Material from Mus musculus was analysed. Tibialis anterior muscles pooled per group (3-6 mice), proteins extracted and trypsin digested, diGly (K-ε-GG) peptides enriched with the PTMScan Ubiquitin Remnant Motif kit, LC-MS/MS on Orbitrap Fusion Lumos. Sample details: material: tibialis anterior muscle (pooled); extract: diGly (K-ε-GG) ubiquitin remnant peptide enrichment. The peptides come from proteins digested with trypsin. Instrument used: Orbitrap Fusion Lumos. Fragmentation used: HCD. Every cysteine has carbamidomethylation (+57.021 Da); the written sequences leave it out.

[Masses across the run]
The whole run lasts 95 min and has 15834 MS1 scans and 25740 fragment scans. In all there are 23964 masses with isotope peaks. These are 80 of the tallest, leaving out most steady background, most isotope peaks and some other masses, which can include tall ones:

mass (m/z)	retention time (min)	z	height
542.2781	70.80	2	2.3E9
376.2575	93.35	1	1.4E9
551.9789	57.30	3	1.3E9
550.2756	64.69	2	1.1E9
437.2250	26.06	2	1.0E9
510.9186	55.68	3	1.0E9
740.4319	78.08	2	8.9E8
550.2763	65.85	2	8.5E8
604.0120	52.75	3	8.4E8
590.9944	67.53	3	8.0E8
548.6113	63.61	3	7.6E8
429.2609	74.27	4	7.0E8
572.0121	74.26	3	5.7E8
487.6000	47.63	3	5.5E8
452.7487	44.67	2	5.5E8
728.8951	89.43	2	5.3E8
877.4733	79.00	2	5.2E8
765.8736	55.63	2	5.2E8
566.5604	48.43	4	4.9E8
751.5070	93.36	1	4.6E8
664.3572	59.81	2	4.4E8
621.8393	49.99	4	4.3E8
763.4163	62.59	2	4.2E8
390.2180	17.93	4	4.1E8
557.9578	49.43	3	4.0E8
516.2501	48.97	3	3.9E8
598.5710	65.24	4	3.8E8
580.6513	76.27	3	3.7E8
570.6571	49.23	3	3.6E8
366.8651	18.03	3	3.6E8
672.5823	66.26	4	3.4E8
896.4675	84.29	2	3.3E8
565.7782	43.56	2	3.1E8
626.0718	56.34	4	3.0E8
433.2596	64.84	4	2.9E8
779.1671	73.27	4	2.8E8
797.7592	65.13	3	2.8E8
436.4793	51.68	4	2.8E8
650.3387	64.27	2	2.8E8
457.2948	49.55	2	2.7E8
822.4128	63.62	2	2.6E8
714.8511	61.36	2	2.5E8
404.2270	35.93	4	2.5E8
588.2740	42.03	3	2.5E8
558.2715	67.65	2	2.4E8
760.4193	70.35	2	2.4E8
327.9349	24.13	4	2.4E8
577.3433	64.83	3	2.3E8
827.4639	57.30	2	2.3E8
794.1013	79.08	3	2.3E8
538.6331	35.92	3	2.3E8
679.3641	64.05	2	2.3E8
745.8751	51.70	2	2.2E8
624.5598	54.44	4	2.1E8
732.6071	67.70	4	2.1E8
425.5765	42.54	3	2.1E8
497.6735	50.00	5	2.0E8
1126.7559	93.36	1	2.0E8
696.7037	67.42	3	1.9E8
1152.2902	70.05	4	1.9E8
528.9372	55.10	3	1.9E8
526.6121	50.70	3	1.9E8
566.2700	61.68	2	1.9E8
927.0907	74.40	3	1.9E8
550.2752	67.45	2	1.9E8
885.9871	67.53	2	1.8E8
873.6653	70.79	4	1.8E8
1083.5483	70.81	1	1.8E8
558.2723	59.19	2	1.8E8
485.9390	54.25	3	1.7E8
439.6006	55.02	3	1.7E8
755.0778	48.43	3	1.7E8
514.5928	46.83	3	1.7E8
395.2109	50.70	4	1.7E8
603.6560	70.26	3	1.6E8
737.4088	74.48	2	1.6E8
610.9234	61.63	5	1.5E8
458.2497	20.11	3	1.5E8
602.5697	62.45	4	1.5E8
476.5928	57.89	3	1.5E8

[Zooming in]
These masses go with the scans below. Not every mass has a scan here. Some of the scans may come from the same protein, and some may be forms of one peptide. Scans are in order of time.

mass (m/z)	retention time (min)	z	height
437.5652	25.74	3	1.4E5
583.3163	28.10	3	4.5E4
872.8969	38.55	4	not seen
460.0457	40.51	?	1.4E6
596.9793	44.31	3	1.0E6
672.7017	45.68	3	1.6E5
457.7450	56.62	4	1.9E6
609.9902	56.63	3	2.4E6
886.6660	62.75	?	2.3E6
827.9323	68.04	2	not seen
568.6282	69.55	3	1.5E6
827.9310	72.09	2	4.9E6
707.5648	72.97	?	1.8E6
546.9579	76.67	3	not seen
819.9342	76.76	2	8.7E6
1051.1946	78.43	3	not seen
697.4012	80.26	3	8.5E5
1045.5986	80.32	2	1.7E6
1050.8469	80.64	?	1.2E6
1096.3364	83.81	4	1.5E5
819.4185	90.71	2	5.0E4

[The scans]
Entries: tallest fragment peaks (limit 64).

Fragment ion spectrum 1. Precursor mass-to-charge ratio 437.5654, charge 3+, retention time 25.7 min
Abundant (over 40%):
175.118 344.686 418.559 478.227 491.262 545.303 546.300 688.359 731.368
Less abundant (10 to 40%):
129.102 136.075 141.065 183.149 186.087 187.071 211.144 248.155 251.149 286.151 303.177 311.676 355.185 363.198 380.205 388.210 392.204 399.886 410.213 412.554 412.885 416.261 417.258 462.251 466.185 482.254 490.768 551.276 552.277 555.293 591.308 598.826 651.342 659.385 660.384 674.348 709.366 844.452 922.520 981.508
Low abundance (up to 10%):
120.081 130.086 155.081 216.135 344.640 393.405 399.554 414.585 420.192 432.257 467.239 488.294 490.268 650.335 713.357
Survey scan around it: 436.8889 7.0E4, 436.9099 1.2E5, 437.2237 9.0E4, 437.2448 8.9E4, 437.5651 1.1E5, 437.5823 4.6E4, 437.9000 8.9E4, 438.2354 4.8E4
Annotated peaks: 175.118 = y1, 303.177 = y2, 416.261 = y3, 545.303 = y4, 674.348 = y5, 731.368 = y6, 844.452 = y7, 981.508 = y8, 491.262 = y8²⁺, 467.239 = b3, 286.151 = y2-NH3, 713.357 = y6-H2O, 482.254 = y8-H2O²⁺
Candidates:
- SK(gg)HLGEELQR | 99%

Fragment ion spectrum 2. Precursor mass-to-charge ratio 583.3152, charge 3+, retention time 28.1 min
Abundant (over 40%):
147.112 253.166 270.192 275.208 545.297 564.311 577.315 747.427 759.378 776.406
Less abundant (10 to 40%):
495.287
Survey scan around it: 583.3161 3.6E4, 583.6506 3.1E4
Annotated peaks: 147.112 = y1, 275.208 = y2, 747.427 = y6, 495.287 = y7²⁺, 270.192 = b2, 759.378 = b6, 253.166 = b2-NH3, 577.315 = prec-H2O³⁺
Candidates:
- LRPNYDK(gg)TEIEKK | 90%

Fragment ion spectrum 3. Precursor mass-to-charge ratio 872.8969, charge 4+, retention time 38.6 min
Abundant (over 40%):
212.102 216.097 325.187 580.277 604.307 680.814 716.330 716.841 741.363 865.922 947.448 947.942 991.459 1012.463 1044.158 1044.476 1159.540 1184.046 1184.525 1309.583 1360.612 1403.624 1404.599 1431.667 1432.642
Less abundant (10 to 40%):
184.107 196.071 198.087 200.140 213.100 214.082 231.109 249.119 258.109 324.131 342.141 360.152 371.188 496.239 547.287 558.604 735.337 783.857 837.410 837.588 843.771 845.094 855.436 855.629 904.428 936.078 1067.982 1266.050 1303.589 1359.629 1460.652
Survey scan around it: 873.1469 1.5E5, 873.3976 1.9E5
Annotated peaks: 547.287 = y5, 604.307 = y6, 741.363 = y7, 371.188 = y7²⁺, 904.428 = y8, 991.459 = y9, 496.239 = y9²⁺, 1159.540 = y11, 580.277 = y11²⁺, 1303.589 = y13, 1360.612 = y14, 680.814 = y14²⁺, 1431.667 = y15, 716.330 = y15²⁺, 837.410 = y16²⁺, 558.604 = y16³⁺, 865.922 = y17²⁺, 947.448 = y18²⁺, 1184.046 = y22²⁺, 1359.629 = y25²⁺, 360.152 = b4, 1044.476 = y10-H2O, 214.082 = b3-H2O, 342.141 = b4-H2O, 184.107 = internal-PN-CO, 198.087 = internal-SQ-H2O, 212.102 = internal-PN, 216.097 = internal-SQ, 258.109 = internal-EQ, 325.187 = internal-PNL, 947.942 = y18²⁺+i
Candidates:
- GSSQPNLSTSYSEQEYGK(gg)AGGSPASYHGSTSPR | 90%

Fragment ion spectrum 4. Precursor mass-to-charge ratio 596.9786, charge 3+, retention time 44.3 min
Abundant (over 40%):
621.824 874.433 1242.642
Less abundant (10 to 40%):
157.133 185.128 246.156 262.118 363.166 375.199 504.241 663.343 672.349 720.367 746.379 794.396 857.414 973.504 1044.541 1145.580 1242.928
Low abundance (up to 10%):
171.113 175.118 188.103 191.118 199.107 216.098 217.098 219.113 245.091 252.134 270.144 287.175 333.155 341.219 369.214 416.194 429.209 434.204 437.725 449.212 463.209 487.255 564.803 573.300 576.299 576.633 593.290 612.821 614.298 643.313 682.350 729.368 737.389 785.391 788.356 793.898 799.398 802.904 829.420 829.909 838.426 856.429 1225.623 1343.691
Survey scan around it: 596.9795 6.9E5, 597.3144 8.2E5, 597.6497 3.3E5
Annotated peaks: 175.118 = y1, 246.156 = y2, 375.199 = y3, 188.103 = y3²⁺, 504.241 = y4, 746.379 = y5, 874.433 = y6, 437.725 = y6²⁺, 973.504 = y7, 487.255 = y7²⁺, 1044.541 = y8, 1145.580 = y9, 573.300 = y9²⁺, 1242.642 = y10, 621.824 = y10²⁺, 1343.691 = y11, 672.349 = y11²⁺, 729.368 = y12²⁺, 802.904 = y13²⁺, 838.426 = y14²⁺, 185.128 = b2, 856.429 = y6-H2O, 857.414 = y6-NH3, 1225.623 = y10-NH3, 612.821 = y10-H2O²⁺, 663.343 = y11-H2O²⁺, 720.367 = y12-H2O²⁺, 793.898 = y13-H2O²⁺, 794.396 = y13-NH3²⁺, 829.420 = y14-H2O²⁺, 829.909 = y14-NH3²⁺, 429.209 = b4-NH3, 799.398 = b8-NH3, 157.133 = a2, 171.113 = internal-AV, 191.118 = internal-AF-CO, 199.107 = internal-TP, 216.098 = internal-NT, 219.113 = internal-AF, 252.134 = internal-PTA-H2O, 262.118 = internal-FN, 270.144 = internal-PTA, 333.155 = internal-AFN, 363.166 = internal-FNT, 369.214 = internal-PTAV, 434.204 = internal-AFNT
Candidates:
- IAFNTPTAVQK(gg)EEAR | 99%

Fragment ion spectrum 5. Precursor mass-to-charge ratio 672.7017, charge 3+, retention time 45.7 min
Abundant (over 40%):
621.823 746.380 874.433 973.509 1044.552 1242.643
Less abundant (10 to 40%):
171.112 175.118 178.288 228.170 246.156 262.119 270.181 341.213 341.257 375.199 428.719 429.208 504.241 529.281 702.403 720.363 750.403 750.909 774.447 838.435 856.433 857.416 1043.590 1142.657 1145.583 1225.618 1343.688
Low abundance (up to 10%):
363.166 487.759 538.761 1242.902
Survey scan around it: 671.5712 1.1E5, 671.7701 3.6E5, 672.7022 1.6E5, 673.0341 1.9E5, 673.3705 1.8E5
Against scan 4, this peptide measures about 227.17 Da heavier. Recurring here: scan 4's y6, y7, y8, y9, y10, y10²⁺, y11 and y14²⁺.
Annotated peaks: 175.118 = y1, 246.156 = y2, 375.199 = y3, 504.241 = y4, 746.380 = y5, 874.433 = y6, 973.509 = y7, 1044.552 = y8, 1145.583 = y9, 1242.643 = y10, 621.823 = y10²⁺, 1343.688 = y11, 838.435 = y14²⁺, 228.170 = b2, 341.257 = b3, 774.447 = b7, 1043.590 = b10, 1142.657 = b11, 856.433 = y6-H2O, 857.416 = y6-NH3, 428.719 = y6-H2O²⁺, 429.208 = y6-NH3²⁺, 1225.618 = y10-NH3, 720.363 = y12-H2O²⁺, 171.112 = internal-AV, 262.119 = internal-FN, 363.166 = internal-FNT
Candidates:
- VKIAFNTPTAVQK(gg)EEAR | 99%

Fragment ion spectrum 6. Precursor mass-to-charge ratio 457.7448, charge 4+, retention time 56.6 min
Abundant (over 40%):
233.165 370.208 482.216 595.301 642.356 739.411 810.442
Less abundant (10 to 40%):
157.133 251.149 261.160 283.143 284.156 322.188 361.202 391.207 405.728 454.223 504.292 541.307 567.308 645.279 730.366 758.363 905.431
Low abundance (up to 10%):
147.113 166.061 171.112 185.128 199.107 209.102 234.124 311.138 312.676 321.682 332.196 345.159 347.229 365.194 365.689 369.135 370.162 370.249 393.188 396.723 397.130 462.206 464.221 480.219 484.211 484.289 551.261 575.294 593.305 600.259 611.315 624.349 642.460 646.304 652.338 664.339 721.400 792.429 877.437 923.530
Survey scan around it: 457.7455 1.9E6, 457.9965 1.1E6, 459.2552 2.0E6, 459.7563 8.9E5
Annotated peaks: 147.113 = y1, 347.229 = y3, 484.289 = y4, 541.307 = y5, 642.356 = y6, 321.682 = y6²⁺, 739.411 = y7, 370.208 = y7²⁺, 810.442 = y8, 405.728 = y8²⁺, 923.530 = y9, 251.149 = b2, 322.188 = b3, 482.216 = b4, 595.301 = b5, 758.363 = b6, 905.431 = b7, 624.349 = y6-H2O, 312.676 = y6-H2O²⁺, 721.400 = y7-H2O, 361.202 = y7-H2O²⁺, 792.429 = y8-H2O, 396.723 = y8-H2O²⁺, 454.223 = a4, 567.308 = a5, 730.366 = a6, 877.437 = a7, 157.133 = internal-IA-CO, 171.112 = internal-PT-CO, 185.128 = internal-IA, 199.107 = internal-PT, 209.102 = internal-HA, 233.165 = internal-FI-CO, 261.160 = internal-FI, 283.143 = internal-YF-CO, 311.138 = internal-YF, 332.196 = internal-FIA, 345.159 = internal-ACL, 369.135 = internal-HAC, 393.188 = internal-PTGH, 480.219 = internal-PTGHS, 593.305 = internal-PTGHSL
Candidates:
- IHACLYFIAPTGHSLK | 99%

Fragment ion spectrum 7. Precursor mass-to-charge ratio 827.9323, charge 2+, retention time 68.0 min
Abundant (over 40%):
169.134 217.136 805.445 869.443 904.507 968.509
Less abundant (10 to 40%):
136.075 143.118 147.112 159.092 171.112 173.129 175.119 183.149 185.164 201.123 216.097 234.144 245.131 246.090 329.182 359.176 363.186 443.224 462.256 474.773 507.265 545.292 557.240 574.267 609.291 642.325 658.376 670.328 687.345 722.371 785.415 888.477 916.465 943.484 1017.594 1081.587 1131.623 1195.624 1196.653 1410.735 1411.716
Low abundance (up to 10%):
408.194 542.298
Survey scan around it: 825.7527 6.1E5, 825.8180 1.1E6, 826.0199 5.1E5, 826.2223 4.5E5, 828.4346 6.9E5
Annotated peaks: 147.112 = y1, 234.144 = y2, 363.186 = y3, 462.256 = y4, 609.291 = y5, 722.371 = y6, 869.443 = y7, 968.509 = y8, 1081.587 = y9, 1195.624 = y10, 1410.735 = y12, 245.131 = b2, 359.176 = b3, 574.267 = b5, 687.345 = b6, 545.292 = y5-CH4SO, 658.376 = y6-CH4SO, 805.445 = y7-CH4SO, 904.507 = y8-CH4SO, 1017.594 = y9-CH4SO, 557.240 = b5-NH3, 670.328 = b6-NH3, 916.465 = b8-NH3, 217.136 = a2, 216.097 = internal-NT, 246.090 = internal-MN, 329.182 = internal-TNL, 408.194 = internal-FIM(ox), 443.224 = internal-NTNL, 507.265 = internal-VFIM(ox)
Candidates:
- LMNTNLVFIM(ox)VESK | 99%

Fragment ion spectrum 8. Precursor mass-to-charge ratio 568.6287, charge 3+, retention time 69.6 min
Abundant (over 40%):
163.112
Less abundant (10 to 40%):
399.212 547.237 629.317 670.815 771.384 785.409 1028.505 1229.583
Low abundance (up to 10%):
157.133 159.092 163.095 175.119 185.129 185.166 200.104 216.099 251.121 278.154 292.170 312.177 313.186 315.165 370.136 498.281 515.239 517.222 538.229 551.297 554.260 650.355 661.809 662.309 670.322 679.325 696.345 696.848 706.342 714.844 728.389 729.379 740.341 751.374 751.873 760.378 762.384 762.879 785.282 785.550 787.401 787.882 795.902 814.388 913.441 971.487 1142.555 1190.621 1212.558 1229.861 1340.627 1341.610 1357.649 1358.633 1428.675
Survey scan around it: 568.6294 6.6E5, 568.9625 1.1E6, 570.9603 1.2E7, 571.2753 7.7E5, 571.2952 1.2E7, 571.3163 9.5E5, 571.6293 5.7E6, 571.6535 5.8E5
Annotated peaks: nothing assigned
Candidates: no reliable match

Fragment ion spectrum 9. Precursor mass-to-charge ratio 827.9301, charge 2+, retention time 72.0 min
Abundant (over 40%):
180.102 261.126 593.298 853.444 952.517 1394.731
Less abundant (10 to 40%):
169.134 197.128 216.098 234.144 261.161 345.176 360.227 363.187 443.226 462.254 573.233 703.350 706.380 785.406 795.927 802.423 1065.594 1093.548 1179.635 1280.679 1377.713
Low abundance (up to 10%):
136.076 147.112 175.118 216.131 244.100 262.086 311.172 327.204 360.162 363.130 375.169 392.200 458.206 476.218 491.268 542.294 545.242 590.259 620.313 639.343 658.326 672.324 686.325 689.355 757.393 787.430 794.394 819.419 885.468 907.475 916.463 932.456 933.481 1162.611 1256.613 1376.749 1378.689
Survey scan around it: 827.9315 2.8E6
The same precursor as scan 7, but 4 min later. A modification may sit on another residue here, which would move the fragments between the two sites. The peaks in common include that scan's y1, y2, y3 and y4.
Annotated peaks: 147.112 = y1, 234.144 = y2, 363.187 = y3, 462.254 = y4, 593.298 = y5, 706.380 = y6, 853.444 = y7, 952.517 = y8, 1065.594 = y9, 1179.635 = y10, 1280.679 = y11, 1394.731 = y12, 261.126 = b2, 375.169 = b3, 476.218 = b4, 590.259 = b5, 703.350 = b6, 216.131 = y2-H2O, 345.176 = y3-H2O, 689.355 = y6-NH3, 1162.611 = y10-NH3, 1377.713 = y12-NH3, 197.128 = b2-CH4SO, 311.172 = b3-CH4SO, 458.206 = b4-H2O, 573.233 = b5-NH3, 639.343 = b6-CH4SO, 932.456 = b8-NH3, 795.927 = prec-CH4SO²⁺, 819.419 = prec-NH3²⁺, 216.098 = internal-NT, 261.161 = internal-FI, 262.086 = internal-M(ox)N, 327.204 = internal-NLV, 360.227 = internal-LVF, 363.130 = internal-M(ox)NT, 392.200 = internal-FIM, 443.226 = internal-NTNL, 491.268 = internal-VFIM
Candidates:
- LM(ox)NTNLVFIMVESK | 99%

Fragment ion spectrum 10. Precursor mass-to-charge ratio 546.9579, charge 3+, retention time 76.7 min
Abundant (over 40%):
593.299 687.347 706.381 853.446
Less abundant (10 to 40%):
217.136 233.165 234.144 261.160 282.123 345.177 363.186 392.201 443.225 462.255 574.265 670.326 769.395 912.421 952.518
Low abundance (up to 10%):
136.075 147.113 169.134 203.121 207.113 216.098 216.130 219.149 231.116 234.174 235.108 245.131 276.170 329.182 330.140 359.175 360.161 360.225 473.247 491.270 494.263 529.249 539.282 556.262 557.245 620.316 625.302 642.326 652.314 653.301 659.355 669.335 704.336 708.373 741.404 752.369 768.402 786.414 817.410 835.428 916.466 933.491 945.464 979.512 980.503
Relative to scan 9, this peptide measures about 15.99 Da lighter. The peaks in common include that scan's y1, y2, y3, y4, y5, y6, y7 and y8. Shifted by that mass: scan 9's b2 to 245.131, b3 to 359.175, b5 to 574.265, b6 to 687.347.
Annotated peaks: 147.113 = y1, 234.144 = y2, 363.186 = y3, 462.255 = y4, 593.299 = y5, 706.381 = y6, 853.446 = y7, 952.518 = y8, 245.131 = b2, 359.175 = b3, 574.265 = b5, 687.347 = b6, 786.414 = b7, 933.491 = b8, 216.130 = y2-H2O, 345.177 = y3-H2O, 835.428 = y7-H2O, 556.262 = b5-H2O, 557.245 = b5-NH3, 669.335 = b6-H2O, 670.326 = b6-NH3, 768.402 = b7-H2O, 769.395 = b7-NH3, 916.466 = b8-NH3, 217.136 = a2, 659.355 = a6, 203.121 = internal-MV-CO, 216.098 = internal-NT, 231.116 = internal-MV, 233.165 = internal-FI-CO, 261.160 = internal-FI, 329.182 = internal-TNL, 330.140 = internal-NTN, 360.161 = internal-MVE, 360.225 = internal-LVF, 392.201 = internal-FIM, 443.225 = internal-NTNL, 491.270 = internal-VFIM
Candidates:
- LMNTNLVFIMVESK | 99%

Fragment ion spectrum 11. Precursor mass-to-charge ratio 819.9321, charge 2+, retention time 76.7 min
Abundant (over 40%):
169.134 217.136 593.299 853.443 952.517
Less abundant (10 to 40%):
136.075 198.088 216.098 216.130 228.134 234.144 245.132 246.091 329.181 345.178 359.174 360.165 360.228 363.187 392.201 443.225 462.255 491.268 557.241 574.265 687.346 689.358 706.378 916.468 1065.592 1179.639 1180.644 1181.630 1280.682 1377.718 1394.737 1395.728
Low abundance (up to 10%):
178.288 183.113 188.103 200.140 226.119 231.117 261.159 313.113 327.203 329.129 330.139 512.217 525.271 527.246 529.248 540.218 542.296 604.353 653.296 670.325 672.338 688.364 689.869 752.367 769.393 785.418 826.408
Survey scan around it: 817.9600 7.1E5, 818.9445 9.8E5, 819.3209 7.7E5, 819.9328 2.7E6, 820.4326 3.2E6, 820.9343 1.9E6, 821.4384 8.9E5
Same neutral mass as scan 10, at another charge and at about the same time. The peaks in common include that scan's b6, y2, y3, y4, y5, y6, y7 and y8.
Annotated peaks: 234.144 = y2, 363.187 = y3, 462.255 = y4, 593.299 = y5, 706.378 = y6, 853.443 = y7, 952.517 = y8, 1065.592 = y9, 1179.639 = y10, 1280.682 = y11, 1394.737 = y12, 245.132 = b2, 359.174 = b3, 574.265 = b5, 687.346 = b6, 216.130 = y2-H2O, 345.178 = y3-H2O, 688.364 = y6-H2O, 689.358 = y6-NH3, 1377.718 = y12-NH3, 557.241 = b5-NH3, 670.325 = b6-NH3, 769.393 = b7-NH3, 916.468 = b8-NH3, 217.136 = a2, 188.103 = internal-NT-CO, 198.088 = internal-NT-H2O, 200.140 = internal-NL-CO, 216.098 = internal-NT, 228.134 = internal-NL, 231.117 = internal-MV, 246.091 = internal-MN, 261.159 = internal-FI, 327.203 = internal-NLV, 329.181 = internal-TNL, 330.139 = internal-NTN, 360.228 = internal-LVF, 392.201 = internal-FIM, 443.225 = internal-NTNL, 491.268 = internal-VFIM, 1180.644 = y10+i
Candidates:
- LMNTNLVFIMVESK | 99%

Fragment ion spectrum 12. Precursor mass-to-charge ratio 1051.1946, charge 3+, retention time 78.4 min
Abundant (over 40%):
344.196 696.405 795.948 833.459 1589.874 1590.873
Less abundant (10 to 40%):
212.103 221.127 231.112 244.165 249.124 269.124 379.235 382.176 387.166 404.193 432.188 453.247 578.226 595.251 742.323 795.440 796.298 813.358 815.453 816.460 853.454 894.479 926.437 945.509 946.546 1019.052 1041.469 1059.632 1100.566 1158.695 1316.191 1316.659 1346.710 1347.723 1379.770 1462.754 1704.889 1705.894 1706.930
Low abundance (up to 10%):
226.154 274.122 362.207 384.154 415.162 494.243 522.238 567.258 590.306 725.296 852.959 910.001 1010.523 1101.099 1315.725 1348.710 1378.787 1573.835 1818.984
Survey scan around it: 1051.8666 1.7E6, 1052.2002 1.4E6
Annotated peaks: 244.165 = y2, 696.405 = y6, 833.459 = y7, 946.546 = y8, 1059.632 = y9, 1158.695 = y10, 1378.787 = y12, 1589.874 = y14, 795.440 = y14²⁺, 1704.889 = y15, 852.959 = y15²⁺, 249.124 = b2, 362.207 = b3, 522.238 = b4, 226.154 = y2-H2O, 231.112 = b2-H2O, 344.196 = b3-H2O, 221.127 = a2, 494.243 = a4, 212.103 = internal-PN, 269.124 = internal-PNG, 274.122 = internal-LC, 382.176 = internal-YFA, 384.154 = internal-GYY, 432.188 = internal-PNGY, 453.247 = internal-PNLQ, 595.251 = internal-PNGYY, 742.323 = internal-PNGYYF, 795.948 = y14²⁺+i, 853.454 = y15²⁺+i, 1590.873 = y14+i, 1705.894 = y15+i
Candidates:
- FTLCPNGYYFAIDPNGYVLLHPNLQPK | 90%

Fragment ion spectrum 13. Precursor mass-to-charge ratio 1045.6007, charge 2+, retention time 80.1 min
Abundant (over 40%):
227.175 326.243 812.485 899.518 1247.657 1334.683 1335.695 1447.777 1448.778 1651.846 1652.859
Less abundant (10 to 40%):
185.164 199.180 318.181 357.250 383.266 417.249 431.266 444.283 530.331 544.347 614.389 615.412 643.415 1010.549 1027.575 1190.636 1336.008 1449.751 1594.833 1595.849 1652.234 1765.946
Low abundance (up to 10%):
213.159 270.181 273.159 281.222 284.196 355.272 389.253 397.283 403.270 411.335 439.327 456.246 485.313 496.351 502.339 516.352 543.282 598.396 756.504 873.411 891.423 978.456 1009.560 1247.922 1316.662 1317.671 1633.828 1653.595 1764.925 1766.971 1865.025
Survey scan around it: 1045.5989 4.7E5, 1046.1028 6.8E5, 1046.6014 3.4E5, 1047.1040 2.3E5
Annotated peaks: 357.250 = y3, 444.283 = y4, 614.389 = y6, 812.485 = y8, 899.518 = y9, 1027.575 = y10, 1190.636 = y11, 1247.657 = y12, 1334.683 = y13, 1447.777 = y14, 1594.833 = y15, 1651.846 = y16, 1764.925 = y17, 227.175 = b2, 326.243 = b3, 439.327 = b4, 496.351 = b5, 643.415 = b6, 756.504 = b7, 1009.560 = y10-H2O, 1010.549 = y10-NH3, 1316.662 = y13-H2O, 1317.671 = y13-NH3, 199.180 = a2, 411.335 = a4, 185.164 = internal-IV-CO, 213.159 = internal-IV, 270.181 = internal-VIG, 318.181 = internal-IGF, 383.266 = internal-IVIG, 417.249 = internal-VIGF, 431.266 = internal-IGFI, 456.246 = internal-PTGLS, 1335.695 = y13+i, 1448.778 = y14+i, 1595.849 = y15+i, 1652.859 = y16+i
Candidates:
- LIVIGFISGYQSPTGLSPIK | 99%

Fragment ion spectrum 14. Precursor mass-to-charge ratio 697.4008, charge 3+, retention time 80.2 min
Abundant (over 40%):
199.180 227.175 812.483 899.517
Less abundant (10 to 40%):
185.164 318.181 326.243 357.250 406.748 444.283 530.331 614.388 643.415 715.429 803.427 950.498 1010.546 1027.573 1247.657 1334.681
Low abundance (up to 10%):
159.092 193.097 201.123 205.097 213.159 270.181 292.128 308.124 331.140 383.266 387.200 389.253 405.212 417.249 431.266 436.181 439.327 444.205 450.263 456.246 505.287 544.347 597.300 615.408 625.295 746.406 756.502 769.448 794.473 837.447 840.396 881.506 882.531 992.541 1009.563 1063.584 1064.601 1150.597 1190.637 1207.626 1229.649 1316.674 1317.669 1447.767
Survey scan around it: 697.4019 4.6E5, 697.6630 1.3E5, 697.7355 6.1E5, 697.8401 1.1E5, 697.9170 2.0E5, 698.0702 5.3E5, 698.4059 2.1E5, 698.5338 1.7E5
Same neutral mass as scan 13, at another charge and at about the same time. The peaks in common include scan 13's y6, y8, y9, y10, y11, y12, y13 and y14.
Annotated peaks: 357.250 = y3, 444.283 = y4, 614.388 = y6, 715.429 = y7, 812.483 = y8, 406.748 = y8²⁺, 899.517 = y9, 450.263 = y9²⁺, 1027.573 = y10, 1190.637 = y11, 1247.657 = y12, 1334.681 = y13, 1447.767 = y14, 227.175 = b2, 326.243 = b3, 439.327 = b4, 643.415 = b6, 756.502 = b7, 270.181 = y5-H2O²⁺, 794.473 = y8-H2O, 881.506 = y9-H2O, 1009.563 = y10-H2O, 1010.546 = y10-NH3, 505.287 = y10-H2O²⁺, 1229.649 = y12-H2O, 1316.674 = y13-H2O, 1317.669 = y13-NH3, 882.531 = b9-H2O, 199.180 = a2, 185.164 = internal-IV-CO, 201.123 = internal-IS, 205.097 = internal-GF, 213.159 = internal-IV, 292.128 = internal-YQ, 308.124 = internal-SGY, 318.181 = internal-IGF, 383.266 = internal-IVIG, 405.212 = internal-GFIS, 417.249 = internal-VIGF, 431.266 = internal-IGFI, 436.181 = internal-SGYQ, 456.246 = internal-PTGLS
Candidates:
- LIVIGFISGYQSPTGLSPIK | 99%

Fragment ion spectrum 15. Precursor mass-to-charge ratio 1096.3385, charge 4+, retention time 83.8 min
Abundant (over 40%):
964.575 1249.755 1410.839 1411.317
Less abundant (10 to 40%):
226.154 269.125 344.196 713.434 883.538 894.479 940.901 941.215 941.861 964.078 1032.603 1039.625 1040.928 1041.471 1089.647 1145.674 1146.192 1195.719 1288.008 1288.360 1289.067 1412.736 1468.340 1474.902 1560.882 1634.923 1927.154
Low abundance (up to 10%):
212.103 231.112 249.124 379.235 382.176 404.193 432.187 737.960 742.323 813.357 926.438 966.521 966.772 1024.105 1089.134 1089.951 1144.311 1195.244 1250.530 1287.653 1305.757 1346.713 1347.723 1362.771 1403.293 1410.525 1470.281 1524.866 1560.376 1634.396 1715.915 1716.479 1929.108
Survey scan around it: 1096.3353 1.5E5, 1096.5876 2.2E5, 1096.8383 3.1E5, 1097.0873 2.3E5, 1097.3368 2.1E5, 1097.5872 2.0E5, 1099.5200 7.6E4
Compared with scan 12, the neutral mass is about 1230.76 Da heavier. Shared peaks include scan 12's b2. Shifted by that mass, divided by the ion's charge: that scan's y2 to 1474.902 (y14 here), y6 to 1927.154 (y18 here), y14²⁺ to 1410.839 (y26²⁺ here), y15²⁺ to 1468.340 (y27²⁺ here).
Annotated peaks: 713.434 = y6, 883.538 = y8, 1039.625 = y10, 1249.755 = y12, 1474.902 = y14, 737.960 = y14²⁺, 1927.154 = y18, 964.078 = y18²⁺, 1032.603 = y19²⁺, 1089.134 = y20²⁺, 1145.674 = y21²⁺, 1195.244 = y22²⁺, 1410.839 = y26²⁺, 1468.340 = y27²⁺, 1524.866 = y28²⁺, 1560.376 = y29²⁺, 249.124 = b2, 964.575 = y9-H2O, 1024.105 = y19-NH3²⁺, 231.112 = b2-H2O, 344.196 = b3-H2O, 212.103 = internal-PN, 226.154 = internal-PK, 269.125 = internal-PNG, 382.176 = internal-YFA, 432.187 = internal-PNGY, 742.323 = internal-PNGYYF, 1560.882 = y29²⁺+i
Candidates:
- FTLCPNGYYFAIDPNGYVLLHPNLQPKPIGVGIPTINLR | 90%

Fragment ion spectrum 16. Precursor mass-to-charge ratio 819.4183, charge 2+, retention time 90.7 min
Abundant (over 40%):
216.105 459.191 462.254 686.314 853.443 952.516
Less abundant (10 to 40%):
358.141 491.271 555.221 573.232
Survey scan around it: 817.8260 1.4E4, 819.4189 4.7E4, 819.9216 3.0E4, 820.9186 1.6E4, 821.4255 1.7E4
Annotated peaks: 462.254 = y4, 853.443 = y7, 952.516 = y8, 358.141 = b3, 459.191 = b4, 573.232 = b5, 686.314 = b6, 555.221 = b5-H2O
Candidates:
- LM(ox)N(-nh3)TNLVFIMVESK | 30%
- LM(ox)NTN(-nh3)LVFIMVESK | 10%
- none of these | 60%
Localization is not certain.

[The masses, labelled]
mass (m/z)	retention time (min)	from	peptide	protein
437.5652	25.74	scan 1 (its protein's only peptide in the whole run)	SK(gg)HLGEELQR	Abcc4 (rests on one peptide)
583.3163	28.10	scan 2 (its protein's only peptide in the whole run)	LRPNYDK(gg)TEIEKK	Herc1 (rests on one peptide)
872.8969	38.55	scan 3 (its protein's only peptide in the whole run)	GSSQPNLSTSYSEQEYGK(gg)AGGSPASYHGSTSPR	Epn2 (rests on one peptide)
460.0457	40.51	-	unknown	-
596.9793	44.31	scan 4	IAFNTPTAVQK(gg)EEAR	Itm2a
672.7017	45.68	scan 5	VKIAFNTPTAVQK(gg)EEAR	Itm2a
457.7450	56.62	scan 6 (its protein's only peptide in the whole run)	IHACLYFIAPTGHSLK	Septin11 (rests on one peptide)
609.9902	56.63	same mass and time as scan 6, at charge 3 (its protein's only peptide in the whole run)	IHACLYFIAPTGHSLK	Septin11 (rests on one peptide)
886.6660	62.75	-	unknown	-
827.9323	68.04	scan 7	LMNTNLVFIM(ox)VESK	Cacna2d1
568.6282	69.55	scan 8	unknown	-
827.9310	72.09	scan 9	LM(ox)NTNLVFIMVESK	Cacna2d1
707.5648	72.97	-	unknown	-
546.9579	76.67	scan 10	LMNTNLVFIMVESK	Cacna2d1
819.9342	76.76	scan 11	LMNTNLVFIMVESK	Cacna2d1
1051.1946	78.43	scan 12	FTLCPNGYYFAIDPNGYVLLHPNLQPK	Cacna2d1
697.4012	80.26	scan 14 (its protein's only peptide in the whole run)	LIVIGFISGYQSPTGLSPIK	Ptgr3 (rests on one peptide)
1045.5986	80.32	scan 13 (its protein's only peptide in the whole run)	LIVIGFISGYQSPTGLSPIK	Ptgr3 (rests on one peptide)
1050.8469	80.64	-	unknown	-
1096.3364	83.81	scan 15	FTLCPNGYYFAIDPNGYVLLHPNLQPKPIGVGIPTINLR	Cacna2d1
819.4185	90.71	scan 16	LM(ox)N(-nh3)TNLVFIMVESK (only a guess)	Cacna2d1, if the peptide is right

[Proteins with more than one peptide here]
- Scans 4 and 5: 2 peptides of Integral membrane protein 2A (Itm2a, Q61500). These scans cover residues 2-18 of its 263 residues.
- Scans 7, 9, 10, 11, 12 and 15: 3 peptides of Voltage-dependent calcium channel subunit alpha-2/delta-1 (Cacna2d1, O08532). These scans cover residues 504-542 and 1008-1021 of its 1103 residues. Scan 16 may belong here too.